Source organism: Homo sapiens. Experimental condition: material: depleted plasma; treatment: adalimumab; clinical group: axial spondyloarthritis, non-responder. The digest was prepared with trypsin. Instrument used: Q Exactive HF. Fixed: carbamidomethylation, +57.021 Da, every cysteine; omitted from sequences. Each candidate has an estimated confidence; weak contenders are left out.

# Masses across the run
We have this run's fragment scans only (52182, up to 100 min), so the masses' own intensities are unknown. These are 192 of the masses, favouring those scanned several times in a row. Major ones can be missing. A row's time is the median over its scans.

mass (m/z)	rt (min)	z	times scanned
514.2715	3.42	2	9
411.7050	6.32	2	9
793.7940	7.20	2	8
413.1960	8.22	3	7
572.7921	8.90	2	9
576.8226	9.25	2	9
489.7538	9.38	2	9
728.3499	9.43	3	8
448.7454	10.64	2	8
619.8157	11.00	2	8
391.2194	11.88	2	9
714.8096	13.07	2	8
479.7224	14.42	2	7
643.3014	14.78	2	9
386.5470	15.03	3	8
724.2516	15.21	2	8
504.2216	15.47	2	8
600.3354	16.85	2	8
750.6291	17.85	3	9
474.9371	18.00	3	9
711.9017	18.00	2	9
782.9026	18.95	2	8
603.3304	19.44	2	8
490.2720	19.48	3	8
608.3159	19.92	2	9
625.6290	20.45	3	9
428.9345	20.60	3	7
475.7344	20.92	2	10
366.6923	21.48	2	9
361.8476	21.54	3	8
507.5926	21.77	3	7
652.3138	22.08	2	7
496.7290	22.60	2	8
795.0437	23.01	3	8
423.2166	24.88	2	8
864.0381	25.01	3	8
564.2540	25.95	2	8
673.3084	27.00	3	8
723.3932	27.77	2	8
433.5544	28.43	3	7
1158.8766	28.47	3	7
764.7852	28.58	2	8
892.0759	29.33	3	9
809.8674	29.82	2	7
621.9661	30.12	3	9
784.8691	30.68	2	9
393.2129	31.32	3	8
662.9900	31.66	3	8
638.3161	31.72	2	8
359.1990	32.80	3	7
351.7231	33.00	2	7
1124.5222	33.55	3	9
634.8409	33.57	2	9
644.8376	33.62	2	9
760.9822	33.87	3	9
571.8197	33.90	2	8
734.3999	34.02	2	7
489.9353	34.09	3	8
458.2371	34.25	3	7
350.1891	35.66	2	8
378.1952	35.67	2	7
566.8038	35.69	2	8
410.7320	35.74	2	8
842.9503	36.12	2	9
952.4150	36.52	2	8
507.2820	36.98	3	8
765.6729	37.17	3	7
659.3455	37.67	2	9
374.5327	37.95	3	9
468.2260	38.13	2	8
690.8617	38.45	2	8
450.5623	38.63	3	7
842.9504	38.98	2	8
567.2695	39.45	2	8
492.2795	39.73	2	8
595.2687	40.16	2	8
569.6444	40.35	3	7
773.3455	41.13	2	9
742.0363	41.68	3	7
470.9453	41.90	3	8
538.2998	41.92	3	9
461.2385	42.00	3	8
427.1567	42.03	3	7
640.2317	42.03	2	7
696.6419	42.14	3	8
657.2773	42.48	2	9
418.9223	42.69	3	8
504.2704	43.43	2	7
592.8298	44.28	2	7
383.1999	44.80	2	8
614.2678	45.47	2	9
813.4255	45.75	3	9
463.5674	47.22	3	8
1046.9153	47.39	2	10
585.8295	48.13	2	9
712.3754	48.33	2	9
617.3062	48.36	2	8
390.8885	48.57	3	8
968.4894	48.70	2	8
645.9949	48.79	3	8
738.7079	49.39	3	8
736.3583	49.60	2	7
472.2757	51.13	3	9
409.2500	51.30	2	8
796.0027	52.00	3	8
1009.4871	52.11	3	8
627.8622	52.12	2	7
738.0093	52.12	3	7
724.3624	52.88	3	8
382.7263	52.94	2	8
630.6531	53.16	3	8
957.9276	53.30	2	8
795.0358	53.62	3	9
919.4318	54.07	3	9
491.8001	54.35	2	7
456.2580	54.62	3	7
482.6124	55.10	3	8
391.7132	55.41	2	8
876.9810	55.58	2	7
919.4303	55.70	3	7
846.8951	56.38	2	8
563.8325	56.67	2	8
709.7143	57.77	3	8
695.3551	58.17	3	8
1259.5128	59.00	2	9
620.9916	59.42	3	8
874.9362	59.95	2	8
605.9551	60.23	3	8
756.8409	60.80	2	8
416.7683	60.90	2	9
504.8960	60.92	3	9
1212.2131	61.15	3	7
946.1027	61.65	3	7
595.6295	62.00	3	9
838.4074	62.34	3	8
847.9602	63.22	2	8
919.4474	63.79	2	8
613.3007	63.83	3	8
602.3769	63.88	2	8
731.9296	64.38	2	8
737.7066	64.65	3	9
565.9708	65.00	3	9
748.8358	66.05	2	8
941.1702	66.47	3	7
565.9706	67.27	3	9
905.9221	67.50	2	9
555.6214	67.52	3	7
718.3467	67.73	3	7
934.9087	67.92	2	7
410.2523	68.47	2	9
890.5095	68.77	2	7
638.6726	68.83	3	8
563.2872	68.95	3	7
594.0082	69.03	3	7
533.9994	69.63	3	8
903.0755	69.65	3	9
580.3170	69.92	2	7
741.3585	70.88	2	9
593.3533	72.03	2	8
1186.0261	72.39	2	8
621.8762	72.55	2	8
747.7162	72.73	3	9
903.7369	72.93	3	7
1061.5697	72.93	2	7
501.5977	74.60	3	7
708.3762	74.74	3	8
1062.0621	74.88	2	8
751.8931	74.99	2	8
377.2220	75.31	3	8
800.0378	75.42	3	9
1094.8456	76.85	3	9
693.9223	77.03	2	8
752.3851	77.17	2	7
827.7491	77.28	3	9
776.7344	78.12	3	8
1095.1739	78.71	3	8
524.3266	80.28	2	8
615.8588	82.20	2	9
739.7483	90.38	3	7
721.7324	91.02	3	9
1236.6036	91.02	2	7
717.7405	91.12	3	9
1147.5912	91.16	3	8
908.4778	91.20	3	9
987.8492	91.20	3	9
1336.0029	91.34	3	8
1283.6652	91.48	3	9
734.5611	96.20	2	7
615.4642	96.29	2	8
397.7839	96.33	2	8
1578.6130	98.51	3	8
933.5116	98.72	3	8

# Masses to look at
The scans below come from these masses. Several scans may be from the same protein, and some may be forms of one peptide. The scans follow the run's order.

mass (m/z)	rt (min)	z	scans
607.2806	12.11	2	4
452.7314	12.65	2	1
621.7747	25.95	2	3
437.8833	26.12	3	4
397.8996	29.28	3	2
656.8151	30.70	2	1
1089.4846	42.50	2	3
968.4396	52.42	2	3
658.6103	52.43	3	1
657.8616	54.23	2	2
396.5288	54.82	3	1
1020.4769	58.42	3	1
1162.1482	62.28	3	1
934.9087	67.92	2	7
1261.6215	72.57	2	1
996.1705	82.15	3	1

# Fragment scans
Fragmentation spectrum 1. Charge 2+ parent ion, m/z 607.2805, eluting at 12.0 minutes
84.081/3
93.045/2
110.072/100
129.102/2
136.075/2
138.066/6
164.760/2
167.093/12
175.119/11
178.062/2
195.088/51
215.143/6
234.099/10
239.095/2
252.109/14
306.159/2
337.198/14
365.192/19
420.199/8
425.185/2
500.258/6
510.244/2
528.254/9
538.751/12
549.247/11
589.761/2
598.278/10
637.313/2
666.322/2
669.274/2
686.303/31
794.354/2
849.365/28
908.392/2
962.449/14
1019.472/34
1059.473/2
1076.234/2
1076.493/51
Putative peptide: HGGLYHENMR (99%)
From: Complement factor H (CFH, P08603)
What each peak is: 110.072 immonium H; 1076.493 y9; 195.088 b2; 1019.472 y8; 686.303 y5; 849.365 y6; 365.192 b4; 252.109 b3; 337.198 a4; 962.449 y7; 167.093 a2; 538.751 y9(2+); 175.119 y1; 549.247 y4; 234.099 b3-18; 598.278 parent-18(2+); 528.254 b5; 420.199 y3; 500.258 a5; 425.185 y6(2+); 136.075 immonium Y; 794.354 b7; 669.274 y5-17; 1059.473 y9-17; 510.244 y8(2+); 908.392 b8; 306.159 y2

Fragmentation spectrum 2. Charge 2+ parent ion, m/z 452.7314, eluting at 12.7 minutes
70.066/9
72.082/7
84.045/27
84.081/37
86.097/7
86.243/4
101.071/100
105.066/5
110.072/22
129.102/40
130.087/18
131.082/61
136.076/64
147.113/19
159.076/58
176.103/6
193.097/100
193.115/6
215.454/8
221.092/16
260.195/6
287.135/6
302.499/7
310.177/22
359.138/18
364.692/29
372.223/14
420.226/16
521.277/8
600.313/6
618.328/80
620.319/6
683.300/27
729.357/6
Putative peptide: SAQPTCIK (99%)
From: Complement factor H (CFH, P08603)
What each peak is: 101.071 immonium Q; 618.328 y5; 131.082 a2; 159.076 b2; 129.102 y1-18; 84.081 immonium K-17; 364.692 y6-18(2+); 84.045 immonium Q-17; 147.113 y1; 130.087 y1-17; 359.138 PTC internal; 420.226 y3; 70.066 immonium P; 521.277 y4; 86.097 immonium L/I; 729.357 y6-17; 260.195 y2; 600.313 y5-18; 287.135 b3

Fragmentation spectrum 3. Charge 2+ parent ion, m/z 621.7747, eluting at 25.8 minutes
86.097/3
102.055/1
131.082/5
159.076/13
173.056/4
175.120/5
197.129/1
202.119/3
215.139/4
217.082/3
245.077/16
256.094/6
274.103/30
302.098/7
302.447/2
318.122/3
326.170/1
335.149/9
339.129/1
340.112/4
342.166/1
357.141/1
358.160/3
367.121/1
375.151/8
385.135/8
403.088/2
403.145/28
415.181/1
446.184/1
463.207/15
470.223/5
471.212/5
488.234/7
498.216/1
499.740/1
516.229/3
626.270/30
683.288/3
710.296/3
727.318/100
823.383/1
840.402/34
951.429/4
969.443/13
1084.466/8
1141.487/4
Putative peptide: TGDEITYQCR (99%)
From: Complement factor H (CFH, P08603)
What each peak is: 727.318 y5; 840.402 y6; 274.103 b3; 626.270 y4; 403.145 b4; 245.077 DE internal; 463.207 y3; 159.076 b2; 969.443 y7; 335.149 y2; 1084.466 y8; 385.135 b4-18; 375.151 a4; 302.098 GDE internal; 488.234 a5; 256.094 b3-18; 175.120 y1; 131.082 a2; 1141.487 y9; 951.429 y7-18; 215.139 IT internal; 173.056 GD internal; 516.229 b5; 217.082 DE-28 internal; 318.122 y2-17; 710.296 y5-17; 86.097 immonium L/I; 358.160 DEI internal; 102.055 immonium E; 823.383 y6-17; 498.216 b5-18; 197.129 IT-18 internal; 446.184 y3-17; 415.181 GDEI internal

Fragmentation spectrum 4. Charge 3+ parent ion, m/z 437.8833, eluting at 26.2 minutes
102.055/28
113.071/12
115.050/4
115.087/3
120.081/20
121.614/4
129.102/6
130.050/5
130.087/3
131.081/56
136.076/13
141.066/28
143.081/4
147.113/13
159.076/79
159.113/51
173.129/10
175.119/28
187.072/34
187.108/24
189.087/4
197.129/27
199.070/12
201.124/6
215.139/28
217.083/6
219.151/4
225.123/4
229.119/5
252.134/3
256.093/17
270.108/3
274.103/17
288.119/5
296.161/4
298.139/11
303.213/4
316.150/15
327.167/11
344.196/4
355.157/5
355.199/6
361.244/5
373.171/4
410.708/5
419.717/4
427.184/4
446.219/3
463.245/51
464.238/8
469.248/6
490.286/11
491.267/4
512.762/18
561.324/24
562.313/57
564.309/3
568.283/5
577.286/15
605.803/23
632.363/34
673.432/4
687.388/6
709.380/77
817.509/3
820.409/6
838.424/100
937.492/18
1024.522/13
Putative peptide: TGESVEFVCKR (99%)
From: Complement factor H (CFH, P08603)
What each peak is: 838.424 y6; 159.076 b2; 709.380 y5; 562.313 y4; 131.081 a2; 159.113 SV-28 internal; 463.245 y3; 187.072 GE internal; 175.119 y1; 102.055 immonium E; 141.066 b2-18; 187.108 SV internal; 605.803 y10(2+); 120.081 immonium F; 512.762 y8(2+); 937.492 y7; 274.103 GES internal; 256.093 GES-18 internal; 577.286 y9(2+); 316.150 ESV internal; 1024.522 y8; 199.070 ES-18 internal; 298.139 ESV-18 internal; 469.248 y7(2+); 217.083 ES internal; 820.409 y6-18; 201.124 VE-28 internal; 288.119 b3; 568.283 y9-18(2+); 229.119 VE internal; 410.708 y6-18(2+); 419.717 y6(2+); 373.171 GESV internal; 303.213 y2; 189.087 ES-28 internal; 446.219 y3-17; 270.108 b3-18

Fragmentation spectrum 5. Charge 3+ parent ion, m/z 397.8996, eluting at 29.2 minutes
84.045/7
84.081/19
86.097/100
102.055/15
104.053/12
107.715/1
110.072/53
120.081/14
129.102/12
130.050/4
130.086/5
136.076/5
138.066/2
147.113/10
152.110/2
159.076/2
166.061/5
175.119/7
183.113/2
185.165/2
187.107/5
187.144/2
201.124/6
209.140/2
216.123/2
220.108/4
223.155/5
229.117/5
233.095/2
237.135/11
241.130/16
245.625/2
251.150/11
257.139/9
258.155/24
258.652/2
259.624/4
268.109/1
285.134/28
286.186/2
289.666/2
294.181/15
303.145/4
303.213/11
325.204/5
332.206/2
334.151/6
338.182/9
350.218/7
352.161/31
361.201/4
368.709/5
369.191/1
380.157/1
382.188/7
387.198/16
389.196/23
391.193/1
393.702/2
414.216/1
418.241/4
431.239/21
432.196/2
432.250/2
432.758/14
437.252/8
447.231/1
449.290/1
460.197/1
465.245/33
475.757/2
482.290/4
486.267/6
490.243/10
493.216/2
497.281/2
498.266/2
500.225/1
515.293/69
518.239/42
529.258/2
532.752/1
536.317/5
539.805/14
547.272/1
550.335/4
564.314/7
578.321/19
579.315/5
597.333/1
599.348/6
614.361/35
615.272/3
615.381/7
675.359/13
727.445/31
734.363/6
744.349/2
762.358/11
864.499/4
Putative peptide: IDVHLVPDRK (99%)
From: Complement factor H (CFH, P08603)
What each peak is: 86.097 immonium L/I; 515.293 y4; 110.072 immonium H; 614.361 y5; 465.245 b4; 352.161 DVH internal; 727.445 y6; 84.081 immonium K-17; 432.758 y7(2+); 539.805 y9(2+); 129.102 y1-18; 237.135 VH internal; 251.150 HL internal; 303.213 y2; 147.113 y1; 437.252 a4; 350.218 VHL internal; 201.124 a2; 223.155 HL-28 internal; 130.086 y1-17; 229.117 b2; 482.290 y8(2+); 418.241 y3; 864.499 y7; 498.266 y4-17; 152.110 y2(2+); 209.140 VH-28 internal; 497.281 y4-18; 289.666 b5(2+); 286.186 y2-17; 449.290 VHLV internal; 447.231 b4-18; 597.333 y5-17
Likely interfering peptide: TRMEPFHFK [z=3] - 258.155 b2; 294.181 y2; 389.196 b3; 431.239 y3; 518.239 b4; 675.359 y5; 762.358 b6

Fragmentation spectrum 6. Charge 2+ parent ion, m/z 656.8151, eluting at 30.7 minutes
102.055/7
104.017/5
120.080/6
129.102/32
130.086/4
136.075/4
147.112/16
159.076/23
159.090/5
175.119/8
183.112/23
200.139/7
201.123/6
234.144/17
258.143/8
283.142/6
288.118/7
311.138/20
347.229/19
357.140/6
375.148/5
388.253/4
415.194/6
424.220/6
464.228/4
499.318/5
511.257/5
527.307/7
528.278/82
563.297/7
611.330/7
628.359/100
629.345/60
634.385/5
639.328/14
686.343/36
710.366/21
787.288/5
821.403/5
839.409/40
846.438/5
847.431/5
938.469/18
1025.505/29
Putative peptide: unknown

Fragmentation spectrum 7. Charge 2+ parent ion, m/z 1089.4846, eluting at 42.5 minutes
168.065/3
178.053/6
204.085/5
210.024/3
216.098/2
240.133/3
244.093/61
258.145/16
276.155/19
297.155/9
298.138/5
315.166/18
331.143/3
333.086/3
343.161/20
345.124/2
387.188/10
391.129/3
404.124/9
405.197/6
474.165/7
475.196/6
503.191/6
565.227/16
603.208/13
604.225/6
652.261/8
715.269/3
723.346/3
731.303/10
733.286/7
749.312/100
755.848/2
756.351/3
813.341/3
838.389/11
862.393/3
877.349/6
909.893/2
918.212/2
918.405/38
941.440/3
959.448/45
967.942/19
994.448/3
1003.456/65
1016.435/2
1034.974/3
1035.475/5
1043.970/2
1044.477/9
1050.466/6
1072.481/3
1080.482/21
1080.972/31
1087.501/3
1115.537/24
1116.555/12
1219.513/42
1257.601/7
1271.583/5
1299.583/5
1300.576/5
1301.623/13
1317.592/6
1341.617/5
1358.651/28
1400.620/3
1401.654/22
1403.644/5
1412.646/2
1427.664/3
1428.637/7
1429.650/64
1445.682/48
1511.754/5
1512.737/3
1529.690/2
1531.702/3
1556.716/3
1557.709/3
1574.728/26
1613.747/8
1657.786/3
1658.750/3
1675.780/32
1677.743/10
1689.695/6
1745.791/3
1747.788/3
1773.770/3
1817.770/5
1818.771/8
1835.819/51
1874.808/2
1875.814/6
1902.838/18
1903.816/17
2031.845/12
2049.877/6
Putative peptide: GDAVCTESGWRPLPSCEEK (99%)
From: Complement factor H (CFH, P08603)
What each peak is: 749.312 y6; 1003.456 y17(2+); 1429.650 b13; 244.093 b3; 1835.819 y15; 1445.682 y12; 959.448 y8; 1219.513 b11; 918.405 y15(2+); 1675.780 y14; 1080.972 parent-17(2+); 1358.651 y11; 1574.728 y13; 1115.537 y9; 1401.654 a13; 1080.482 parent-18(2+); 343.161 b4; 276.155 y2; 967.942 y16(2+); 315.166 a4; 565.227 y4; 258.145 y2-18; 603.208 PSCEE internal; 1301.623 y10; 2031.845 b18; 838.389 y14(2+); 387.188 y3-18; 731.303 y6-18; 1818.771 y15-17; 1613.747 b15; 652.261 y5; 474.165 PSCE internal; 733.286 b7; 405.197 y3; 475.196 a5; 503.191 b5; 1341.617 y11-17; 723.346 y12(2+); 1557.709 y13-17; 1658.750 y14-17; 391.129 CTE internal; 862.393 y7; 1427.664 y12-18; 994.448 y17-18(2+); 941.440 y8-18; 1773.770 b16; 331.143 AVC internal; 715.269 b7-18; 1556.716 y13-18; 1016.435 b18(2+); 909.893 y15-17(2+); 345.124 PSC internal; 216.098 a3

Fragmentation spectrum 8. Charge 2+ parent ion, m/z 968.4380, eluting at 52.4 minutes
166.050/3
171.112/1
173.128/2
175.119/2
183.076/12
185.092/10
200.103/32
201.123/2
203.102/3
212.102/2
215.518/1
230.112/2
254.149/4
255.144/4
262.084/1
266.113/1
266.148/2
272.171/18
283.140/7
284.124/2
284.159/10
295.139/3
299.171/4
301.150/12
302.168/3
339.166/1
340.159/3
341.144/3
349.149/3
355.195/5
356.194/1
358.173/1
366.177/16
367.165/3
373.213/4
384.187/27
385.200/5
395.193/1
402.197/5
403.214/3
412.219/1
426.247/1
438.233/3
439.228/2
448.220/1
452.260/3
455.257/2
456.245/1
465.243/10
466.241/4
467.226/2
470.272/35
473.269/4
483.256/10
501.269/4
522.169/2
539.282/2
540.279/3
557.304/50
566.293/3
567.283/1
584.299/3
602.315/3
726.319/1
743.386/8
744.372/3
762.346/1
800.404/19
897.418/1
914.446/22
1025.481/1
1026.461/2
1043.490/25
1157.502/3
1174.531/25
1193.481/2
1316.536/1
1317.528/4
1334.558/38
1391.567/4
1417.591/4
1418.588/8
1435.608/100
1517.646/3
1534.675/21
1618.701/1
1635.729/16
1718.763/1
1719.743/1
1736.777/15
Putative peptide: AQTTVTCMENGWSPTPR (99%)
From: Complement factor H (CFH, P08603)
What each peak is: 1435.608 y12; 557.304 y5; 1334.558 y11; 470.272 y4; 200.103 b2; 384.187 b4-18; 1043.490 y9; 1174.531 y10; 914.446 y8; 1534.675 y13; 800.404 y7; 272.171 y2; 1635.729 y14; 1736.777 y15; 301.150 b3; 183.076 b2-17; 483.256 b5-18; 185.092 SP internal; 1418.588 y12-17; 743.386 y6; 283.140 b3-18; 402.197 b4; 501.269 b5; 473.269 a5; 1417.591 y12-18; 1317.528 y11-17; 255.144 y2-17; 584.299 b6-18; 452.260 y4-18; 540.279 y5-17; 602.315 b6; 1157.502 y10-17; 1517.646 y13-17; 203.102 TT internal; 201.123 TV internal; 212.102 QT-18 internal; 284.124 b3-17; 173.128 TV-28 internal; 1193.481 b11; 1026.461 y9-17; 522.169 TCME internal; 230.112 QT internal; 175.119 y1; 762.346 b7; 1719.743 y15-17; 356.194 y3-17; 897.418 y8-17; 1025.481 y9-18; 262.084 TC internal; 1618.701 y14-17; 1718.763 y15-18

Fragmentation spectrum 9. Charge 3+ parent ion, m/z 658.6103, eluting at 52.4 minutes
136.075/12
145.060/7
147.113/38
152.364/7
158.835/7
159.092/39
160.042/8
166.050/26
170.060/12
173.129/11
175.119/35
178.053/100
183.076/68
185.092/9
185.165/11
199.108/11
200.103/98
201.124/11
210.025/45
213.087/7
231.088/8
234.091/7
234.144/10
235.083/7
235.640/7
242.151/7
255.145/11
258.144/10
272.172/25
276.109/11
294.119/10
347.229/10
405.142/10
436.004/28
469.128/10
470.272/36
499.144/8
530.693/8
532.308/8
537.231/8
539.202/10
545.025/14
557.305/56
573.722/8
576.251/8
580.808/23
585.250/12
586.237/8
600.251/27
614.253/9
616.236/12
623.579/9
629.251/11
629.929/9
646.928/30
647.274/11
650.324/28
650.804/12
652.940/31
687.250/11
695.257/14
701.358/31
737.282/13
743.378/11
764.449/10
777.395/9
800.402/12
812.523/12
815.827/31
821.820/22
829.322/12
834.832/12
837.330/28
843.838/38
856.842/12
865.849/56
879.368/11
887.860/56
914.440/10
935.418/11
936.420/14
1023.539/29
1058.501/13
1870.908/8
Compared with scan 8, this peptide measures about 37.95 Da heavier. The peaks in common include that scan's b2, y1, y2, y4, y5, y6, y7 and y8.
Putative peptide: AQTTVTCMENGWSPTPR plus a calcium ion in place of two protons (+37.947 Da), site not determined (90%)
From: Complement factor H (CFH, P08603)
What each peak is: 200.103 b2; 183.076 b2-17; 557.305 y5; 887.860 y15(2+); 159.092 immonium W; 470.272 y4; 175.119 y1; 652.940 parent-17(3+); 837.330 y14(2+); 272.172 y2; 737.282 y12(2+); 800.402 y7; 255.145 y2-17; 743.378 y6; 914.440 y8; 235.640 y4(2+)

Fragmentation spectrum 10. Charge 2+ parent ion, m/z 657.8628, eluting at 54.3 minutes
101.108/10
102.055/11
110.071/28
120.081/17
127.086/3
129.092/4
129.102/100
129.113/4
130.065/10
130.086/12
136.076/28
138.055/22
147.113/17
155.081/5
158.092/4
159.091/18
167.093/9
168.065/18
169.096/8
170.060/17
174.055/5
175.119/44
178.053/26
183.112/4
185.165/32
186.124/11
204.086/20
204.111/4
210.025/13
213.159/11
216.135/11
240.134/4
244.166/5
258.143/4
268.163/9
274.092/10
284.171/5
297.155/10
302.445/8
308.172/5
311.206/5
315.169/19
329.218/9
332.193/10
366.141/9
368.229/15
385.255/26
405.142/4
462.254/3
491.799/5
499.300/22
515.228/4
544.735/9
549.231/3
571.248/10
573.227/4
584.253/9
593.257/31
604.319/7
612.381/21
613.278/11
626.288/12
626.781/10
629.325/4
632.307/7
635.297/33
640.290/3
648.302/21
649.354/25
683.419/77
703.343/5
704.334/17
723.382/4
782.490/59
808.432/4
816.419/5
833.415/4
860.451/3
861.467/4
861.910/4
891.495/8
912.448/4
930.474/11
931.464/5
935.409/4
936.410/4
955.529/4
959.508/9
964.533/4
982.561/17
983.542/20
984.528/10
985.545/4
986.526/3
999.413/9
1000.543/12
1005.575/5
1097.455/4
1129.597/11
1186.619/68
Putative peptide: KGEW[Dioxidation]VALNPLR (90%)
From: Complement factor H (CFH, P08603)
What each peak is: 683.419 y6; 1186.619 y10; 782.490 y7; 175.119 y1; 385.255 y3; 649.354 parent-17(2+); 499.300 y4; 612.381 y5; 983.542 y8-17; 315.169 b3; 159.091 immonium W; 368.229 y3-17; 1000.543 y8; 186.124 b2; 930.474 b8; 102.055 immonium E; 1129.597 y9; 297.155 b3-18; 101.108 a1; 169.096 b2-17; 632.307 b5; 816.419 b7; 703.343 b6; 129.113 immonium R; 912.448 b8-18; 515.228 b4-18; 405.142 GEW[Dioxidation] internal; 158.092 y1-17

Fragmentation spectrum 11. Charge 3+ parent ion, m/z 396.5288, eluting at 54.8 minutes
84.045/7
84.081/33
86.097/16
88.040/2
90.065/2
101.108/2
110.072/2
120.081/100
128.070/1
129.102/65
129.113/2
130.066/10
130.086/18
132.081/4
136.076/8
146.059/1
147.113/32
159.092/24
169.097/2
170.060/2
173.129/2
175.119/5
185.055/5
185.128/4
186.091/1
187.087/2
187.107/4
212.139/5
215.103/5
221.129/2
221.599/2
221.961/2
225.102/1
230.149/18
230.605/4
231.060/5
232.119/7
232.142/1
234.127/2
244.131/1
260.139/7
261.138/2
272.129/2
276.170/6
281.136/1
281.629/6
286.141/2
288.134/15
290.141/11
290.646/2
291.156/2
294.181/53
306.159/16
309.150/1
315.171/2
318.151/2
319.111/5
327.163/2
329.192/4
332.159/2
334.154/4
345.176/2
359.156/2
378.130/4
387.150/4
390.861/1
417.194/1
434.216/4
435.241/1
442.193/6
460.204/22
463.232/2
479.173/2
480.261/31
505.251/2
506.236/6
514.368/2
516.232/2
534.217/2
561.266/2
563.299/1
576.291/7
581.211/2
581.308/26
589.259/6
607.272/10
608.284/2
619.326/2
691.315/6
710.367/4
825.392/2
Putative peptide: TKN[Deamidated]DFTWFK (99%)
From: Complement factor H (CFH, P08603)
What each peak is: 120.081 immonium F; 129.102 y1-18; 294.181 y2; 84.081 immonium K-17; 147.113 y1; 480.261 y3; 581.308 y4; 159.092 immonium W; 460.204 b4; 130.086 y1-17; 230.149 b2; 306.159 WF-28 internal; 288.134 TW internal; 607.272 b5; 232.119 y3-17(2+); 260.139 TW-28 internal; 276.170 y2-18; 442.193 b4-18; 589.259 b5-18; 231.060 N[Deamidated]D internal; 212.139 b2-18; 378.130 N[Deamidated]DF internal; 230.605 b4(2+); 334.154 WF internal; 710.367 y5-18; 327.163 b3-18; 479.173 N[Deamidated]DFT internal; 345.176 b3; 359.156 KN[Deamidated]D internal; 463.232 y3-17; 101.108 immonium K; 88.040 immonium D; 221.599 b4-18(2+); 825.392 y6-18; 291.156 y4(2+); 563.299 y4-18; 244.131 KN[Deamidated] internal

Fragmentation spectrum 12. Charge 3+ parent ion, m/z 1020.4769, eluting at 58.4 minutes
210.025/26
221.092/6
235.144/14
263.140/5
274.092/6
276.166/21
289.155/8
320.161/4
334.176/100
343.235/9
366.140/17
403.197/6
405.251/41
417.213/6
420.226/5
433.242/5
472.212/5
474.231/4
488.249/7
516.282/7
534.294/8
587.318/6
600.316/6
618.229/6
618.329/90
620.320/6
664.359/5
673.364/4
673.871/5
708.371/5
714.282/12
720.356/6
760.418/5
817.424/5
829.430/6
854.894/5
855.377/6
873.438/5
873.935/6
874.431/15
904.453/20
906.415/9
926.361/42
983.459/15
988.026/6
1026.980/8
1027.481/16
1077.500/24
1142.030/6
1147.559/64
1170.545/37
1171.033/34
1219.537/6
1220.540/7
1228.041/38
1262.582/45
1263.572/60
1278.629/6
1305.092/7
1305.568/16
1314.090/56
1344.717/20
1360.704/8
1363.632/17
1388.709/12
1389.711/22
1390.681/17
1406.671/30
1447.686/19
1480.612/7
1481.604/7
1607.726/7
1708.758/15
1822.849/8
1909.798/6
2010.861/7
Putative peptide: LGYVTADGETSGSITCGKDGWSAQPTCIK (99%)
From: Complement factor H (CFH, P08603)
What each peak is: 334.176 b3; 618.329 y5; 1147.559 y10; 1263.572 y24(2+); 1314.090 y25(2+); 1262.582 y11; 405.251 a4; 1228.041 y23(2+); 1170.545 y22(2+); 1077.500 y20(2+); 904.453 y8; 1447.686 y13; 1363.632 y26(2+); 1390.681 y12; 1027.481 y19(2+) 13C; 1305.568 y25-17(2+); 983.459 y18(2+); 1708.758 y15; 235.144 YV-28 internal; 906.415 b9; 534.294 b5; 1026.980 y19(2+); 1607.726 y14; 516.282 b5-18; 1305.092 y25-18(2+); 1220.540 b13-18; 221.092 GY internal; 720.356 b7; 1142.030 y21(2+); 1219.537 y23-17(2+); 600.316 y5-18; 587.318 b6-18; 403.197 y3-17; 433.242 b4; 854.894 y15(2+); 817.424 y7; 420.226 y3; 263.140 YV internal; 320.161 GYV internal

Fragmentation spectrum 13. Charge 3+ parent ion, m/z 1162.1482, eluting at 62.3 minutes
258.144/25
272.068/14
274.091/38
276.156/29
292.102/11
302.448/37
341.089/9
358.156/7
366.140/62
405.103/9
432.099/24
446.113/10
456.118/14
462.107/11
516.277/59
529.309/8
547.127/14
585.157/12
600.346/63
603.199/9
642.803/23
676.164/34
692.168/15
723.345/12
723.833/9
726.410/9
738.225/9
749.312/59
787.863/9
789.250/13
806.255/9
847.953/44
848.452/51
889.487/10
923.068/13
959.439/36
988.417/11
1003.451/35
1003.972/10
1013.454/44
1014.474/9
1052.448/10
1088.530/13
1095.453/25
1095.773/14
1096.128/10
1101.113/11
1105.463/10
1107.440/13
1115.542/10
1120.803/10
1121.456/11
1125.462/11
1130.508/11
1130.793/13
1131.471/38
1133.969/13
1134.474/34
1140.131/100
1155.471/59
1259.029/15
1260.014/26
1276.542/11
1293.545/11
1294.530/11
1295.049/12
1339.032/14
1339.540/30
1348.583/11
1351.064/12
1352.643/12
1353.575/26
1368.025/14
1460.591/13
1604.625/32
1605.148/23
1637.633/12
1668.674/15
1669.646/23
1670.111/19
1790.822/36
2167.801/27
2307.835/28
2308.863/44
Compared with scan 7, this peptide measures about 1306.47 Da heavier. The peaks in common include scan 7's y2, y6, y8, y9, y12(2+) and y17(2+). Shifted by that mass, divided by the ion's charge: scan 7's b18(2+) to 1669.646 (b28(2+) here).
Putative peptide: CN[Deamidated]M[Oxidation]GYEYSERGDAVCTESGWRPLPSCEEK (50%); alternatively CNM[Oxidation]GYEYSERGDAVCTESGWRPLPSCEEK picked at isotope +1 (25%); alternatively anything else (25%)
From: Complement factor H (CFH, P08603), if the peptide is right
What each peak is for the first candidate: 749.312 y6; 959.439 y8; 1003.451 y17(2+); 276.156 y2; 258.144 y2-18; 642.803 y10-17(2+); 1669.646 b28(2+); 1605.148 b27(2+); 1460.591 b25(2+); 723.345 y12(2+); 462.107 b4-18; 1348.583 y23-17(2+); 1052.448 y18-17(2+); 1115.542 y9; 787.863 y13(2+)

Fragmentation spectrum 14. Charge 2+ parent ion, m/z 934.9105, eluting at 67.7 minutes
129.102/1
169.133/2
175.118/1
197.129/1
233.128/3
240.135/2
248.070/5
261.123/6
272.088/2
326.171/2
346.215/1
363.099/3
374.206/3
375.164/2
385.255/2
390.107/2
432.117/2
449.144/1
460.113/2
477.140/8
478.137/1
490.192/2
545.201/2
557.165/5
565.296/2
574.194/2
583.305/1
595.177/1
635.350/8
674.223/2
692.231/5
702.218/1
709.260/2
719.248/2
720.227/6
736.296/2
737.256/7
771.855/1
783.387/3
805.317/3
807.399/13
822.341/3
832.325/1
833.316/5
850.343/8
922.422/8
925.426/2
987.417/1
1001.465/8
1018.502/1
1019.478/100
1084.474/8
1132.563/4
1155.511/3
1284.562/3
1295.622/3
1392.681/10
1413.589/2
Putative peptide: SCDNPYIPN[Deamidated]GDYSPLR (99%)
From: Complement factor H (CFH, P08603)
What each peak is: 1019.478 y9; 807.399 y7; 1392.681 y12; 635.350 y5; 922.422 y8; 477.140 b4; 850.343 b7; 1001.465 y9-18; 737.256 b6; 720.227 b6-17; 261.123 PY internal; 248.070 b2; 557.165 b5-17; 833.316 b7-17; 1132.563 y10; 233.128 PY-28 internal; 374.206 PYI internal; 822.341 a7; 1295.622 y11; 363.099 b3; 574.194 b5; 460.113 b4-17; 719.248 b6-18; 709.260 a6; 375.164 NPY internal; 390.107 CDN internal; 385.255 y3; 326.171 IPN[Deamidated] internal; 490.192 DNPY internal; 832.325 b7-18; 175.118 y1; 449.144 a4

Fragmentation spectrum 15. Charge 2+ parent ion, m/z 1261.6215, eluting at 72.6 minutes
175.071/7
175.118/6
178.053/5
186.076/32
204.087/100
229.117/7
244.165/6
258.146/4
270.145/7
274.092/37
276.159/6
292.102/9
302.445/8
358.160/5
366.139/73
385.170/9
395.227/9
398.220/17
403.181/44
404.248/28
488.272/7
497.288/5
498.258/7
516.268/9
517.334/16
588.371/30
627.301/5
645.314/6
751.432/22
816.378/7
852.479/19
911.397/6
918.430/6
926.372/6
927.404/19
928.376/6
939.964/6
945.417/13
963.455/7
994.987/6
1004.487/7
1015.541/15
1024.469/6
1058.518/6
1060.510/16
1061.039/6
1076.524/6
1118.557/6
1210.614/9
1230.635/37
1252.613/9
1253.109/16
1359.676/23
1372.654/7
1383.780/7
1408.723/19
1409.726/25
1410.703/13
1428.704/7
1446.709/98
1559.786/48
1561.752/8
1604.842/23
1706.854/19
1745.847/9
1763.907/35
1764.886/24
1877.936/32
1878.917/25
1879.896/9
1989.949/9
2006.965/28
Putative peptide: SSIDIENGFISESQYTYALKEK (99%)
From: Complement factor H (CFH, P08603)
What each peak is: 1446.709 y12; 1559.786 y13; 403.181 b4; 1230.635 y10; 1763.907 y15; 1877.936 y16; 588.371 y5; 404.248 y3; 2006.965 y17; 1359.676 y11; 751.432 y6; 852.479 y7; 1706.854 y14; 517.334 y4; 1060.510 y18(2+); 1253.109 parent-17(2+); 1015.541 y8; 945.417 b9-18; 1989.949 y17-17; 1745.847 y15-18; 385.170 b4-18; 1252.613 parent-18(2+); 516.268 b5; 963.455 b9; 488.272 a5; 1428.704 y12-18; 498.258 b5-18; 175.071 b2; 229.117 ID internal; 270.145 b3-18; 816.378 b8; 645.314 b6; 1058.518 b10-18; 1076.524 b10; 276.159 y2; 994.987 y17-18(2+); 358.160 DIE internal; 627.301 b6-18; 258.146 y2-18

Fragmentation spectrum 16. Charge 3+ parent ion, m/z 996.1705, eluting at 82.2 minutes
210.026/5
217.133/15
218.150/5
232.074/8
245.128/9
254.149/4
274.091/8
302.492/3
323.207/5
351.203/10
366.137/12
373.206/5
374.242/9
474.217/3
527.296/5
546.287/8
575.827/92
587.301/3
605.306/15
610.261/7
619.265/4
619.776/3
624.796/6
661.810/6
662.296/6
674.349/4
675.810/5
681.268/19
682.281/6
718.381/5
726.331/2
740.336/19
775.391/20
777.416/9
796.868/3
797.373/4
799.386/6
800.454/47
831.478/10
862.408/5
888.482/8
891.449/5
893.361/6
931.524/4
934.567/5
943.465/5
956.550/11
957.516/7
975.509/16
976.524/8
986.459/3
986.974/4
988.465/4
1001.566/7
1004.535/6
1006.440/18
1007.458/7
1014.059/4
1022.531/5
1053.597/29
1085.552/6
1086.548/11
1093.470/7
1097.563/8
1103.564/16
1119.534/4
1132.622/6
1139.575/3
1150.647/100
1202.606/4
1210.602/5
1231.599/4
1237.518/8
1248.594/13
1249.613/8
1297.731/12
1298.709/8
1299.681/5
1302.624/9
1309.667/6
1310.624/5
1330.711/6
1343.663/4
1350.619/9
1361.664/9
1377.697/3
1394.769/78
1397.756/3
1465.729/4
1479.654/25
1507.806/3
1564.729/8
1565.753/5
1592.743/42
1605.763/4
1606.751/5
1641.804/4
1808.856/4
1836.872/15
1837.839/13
Putative peptide: ACPSHQPDISSGLELPFPPGVPTLDNIK (99%)
From: Extracellular matrix protein 1 (ECM1, Q16610)
What each peak is: 1150.647 y11; 575.827 y11(2+); 1394.769 y13; 800.454 y7; 1592.743 b15; 1053.597 y10; 1479.654 b14; 681.268 b6; 740.336 b14(2+); 1006.440 b9; 1836.872 b17; 217.133 PF-28 internal; 1297.731 y12; 956.550 y9; 351.203 PPGV internal; 374.242 y3; 1350.619 b13; 245.128 PF internal; 1237.518 b12; 232.074 b2; 1249.613 b24(2+); 1093.470 b10; 1007.458 b19-17(2+); 610.261 b12-18(2+); 893.361 b8; 1132.622 y11-18; 527.296 y10(2+); 675.810 b13(2+); 1808.856 a17; 797.373 b15(2+) 13C; 619.265 b12(2+); 254.149 PGV internal; 796.868 b15(2+)

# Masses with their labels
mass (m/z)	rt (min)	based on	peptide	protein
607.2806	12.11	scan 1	HGGLYHENMR	CFH
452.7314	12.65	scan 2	SAQPTCIK	CFH
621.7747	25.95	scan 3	TGDEITYQCR	CFH
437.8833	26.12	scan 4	TGESVEFVCKR	CFH
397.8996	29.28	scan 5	IDVHLVPDRK	CFH
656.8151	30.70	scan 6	unassigned	-
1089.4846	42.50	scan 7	GDAVCTESGWRPLPSCEEK	CFH
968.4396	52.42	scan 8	AQTTVTCMENGWSPTPR	CFH
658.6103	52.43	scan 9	AQTTVTCMENGWSPTPR plus a calcium ion in place of two protons (+37.947 Da), site not determined	CFH
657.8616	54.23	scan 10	KGEW[Dioxidation]VALNPLR	CFH
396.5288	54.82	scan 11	TKN[Deamidated]DFTWFK	CFH
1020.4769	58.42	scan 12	LGYVTADGETSGSITCGKDGWSAQPTCIK	CFH
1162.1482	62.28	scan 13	CN[Deamidated]M[Oxidation]GYEYSERGDAVCTESGWRPLPSCEEK (uncertain)	CFH, if the peptide is right
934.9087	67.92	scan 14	SCDNPYIPN[Deamidated]GDYSPLR	CFH
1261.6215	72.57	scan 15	SSIDIENGFISESQYTYALKEK	CFH
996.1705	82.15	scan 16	ACPSHQPDISSGLELPFPPGVPTLDNIK	ECM1

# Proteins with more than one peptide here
- Scans 1, 2, 3, 4, 5, 7, 8, 9, 10, 11, 12, 14 and 15: 12 peptides of Complement factor H (CFH, P08603). These scans cover residues 68-78, 247-281, 286-295, 332-341, 425-441, 451-472, 479-507, 519-527, 574-583 and 1193-1203 of its 1231 residues. Scan 13 may belong here too.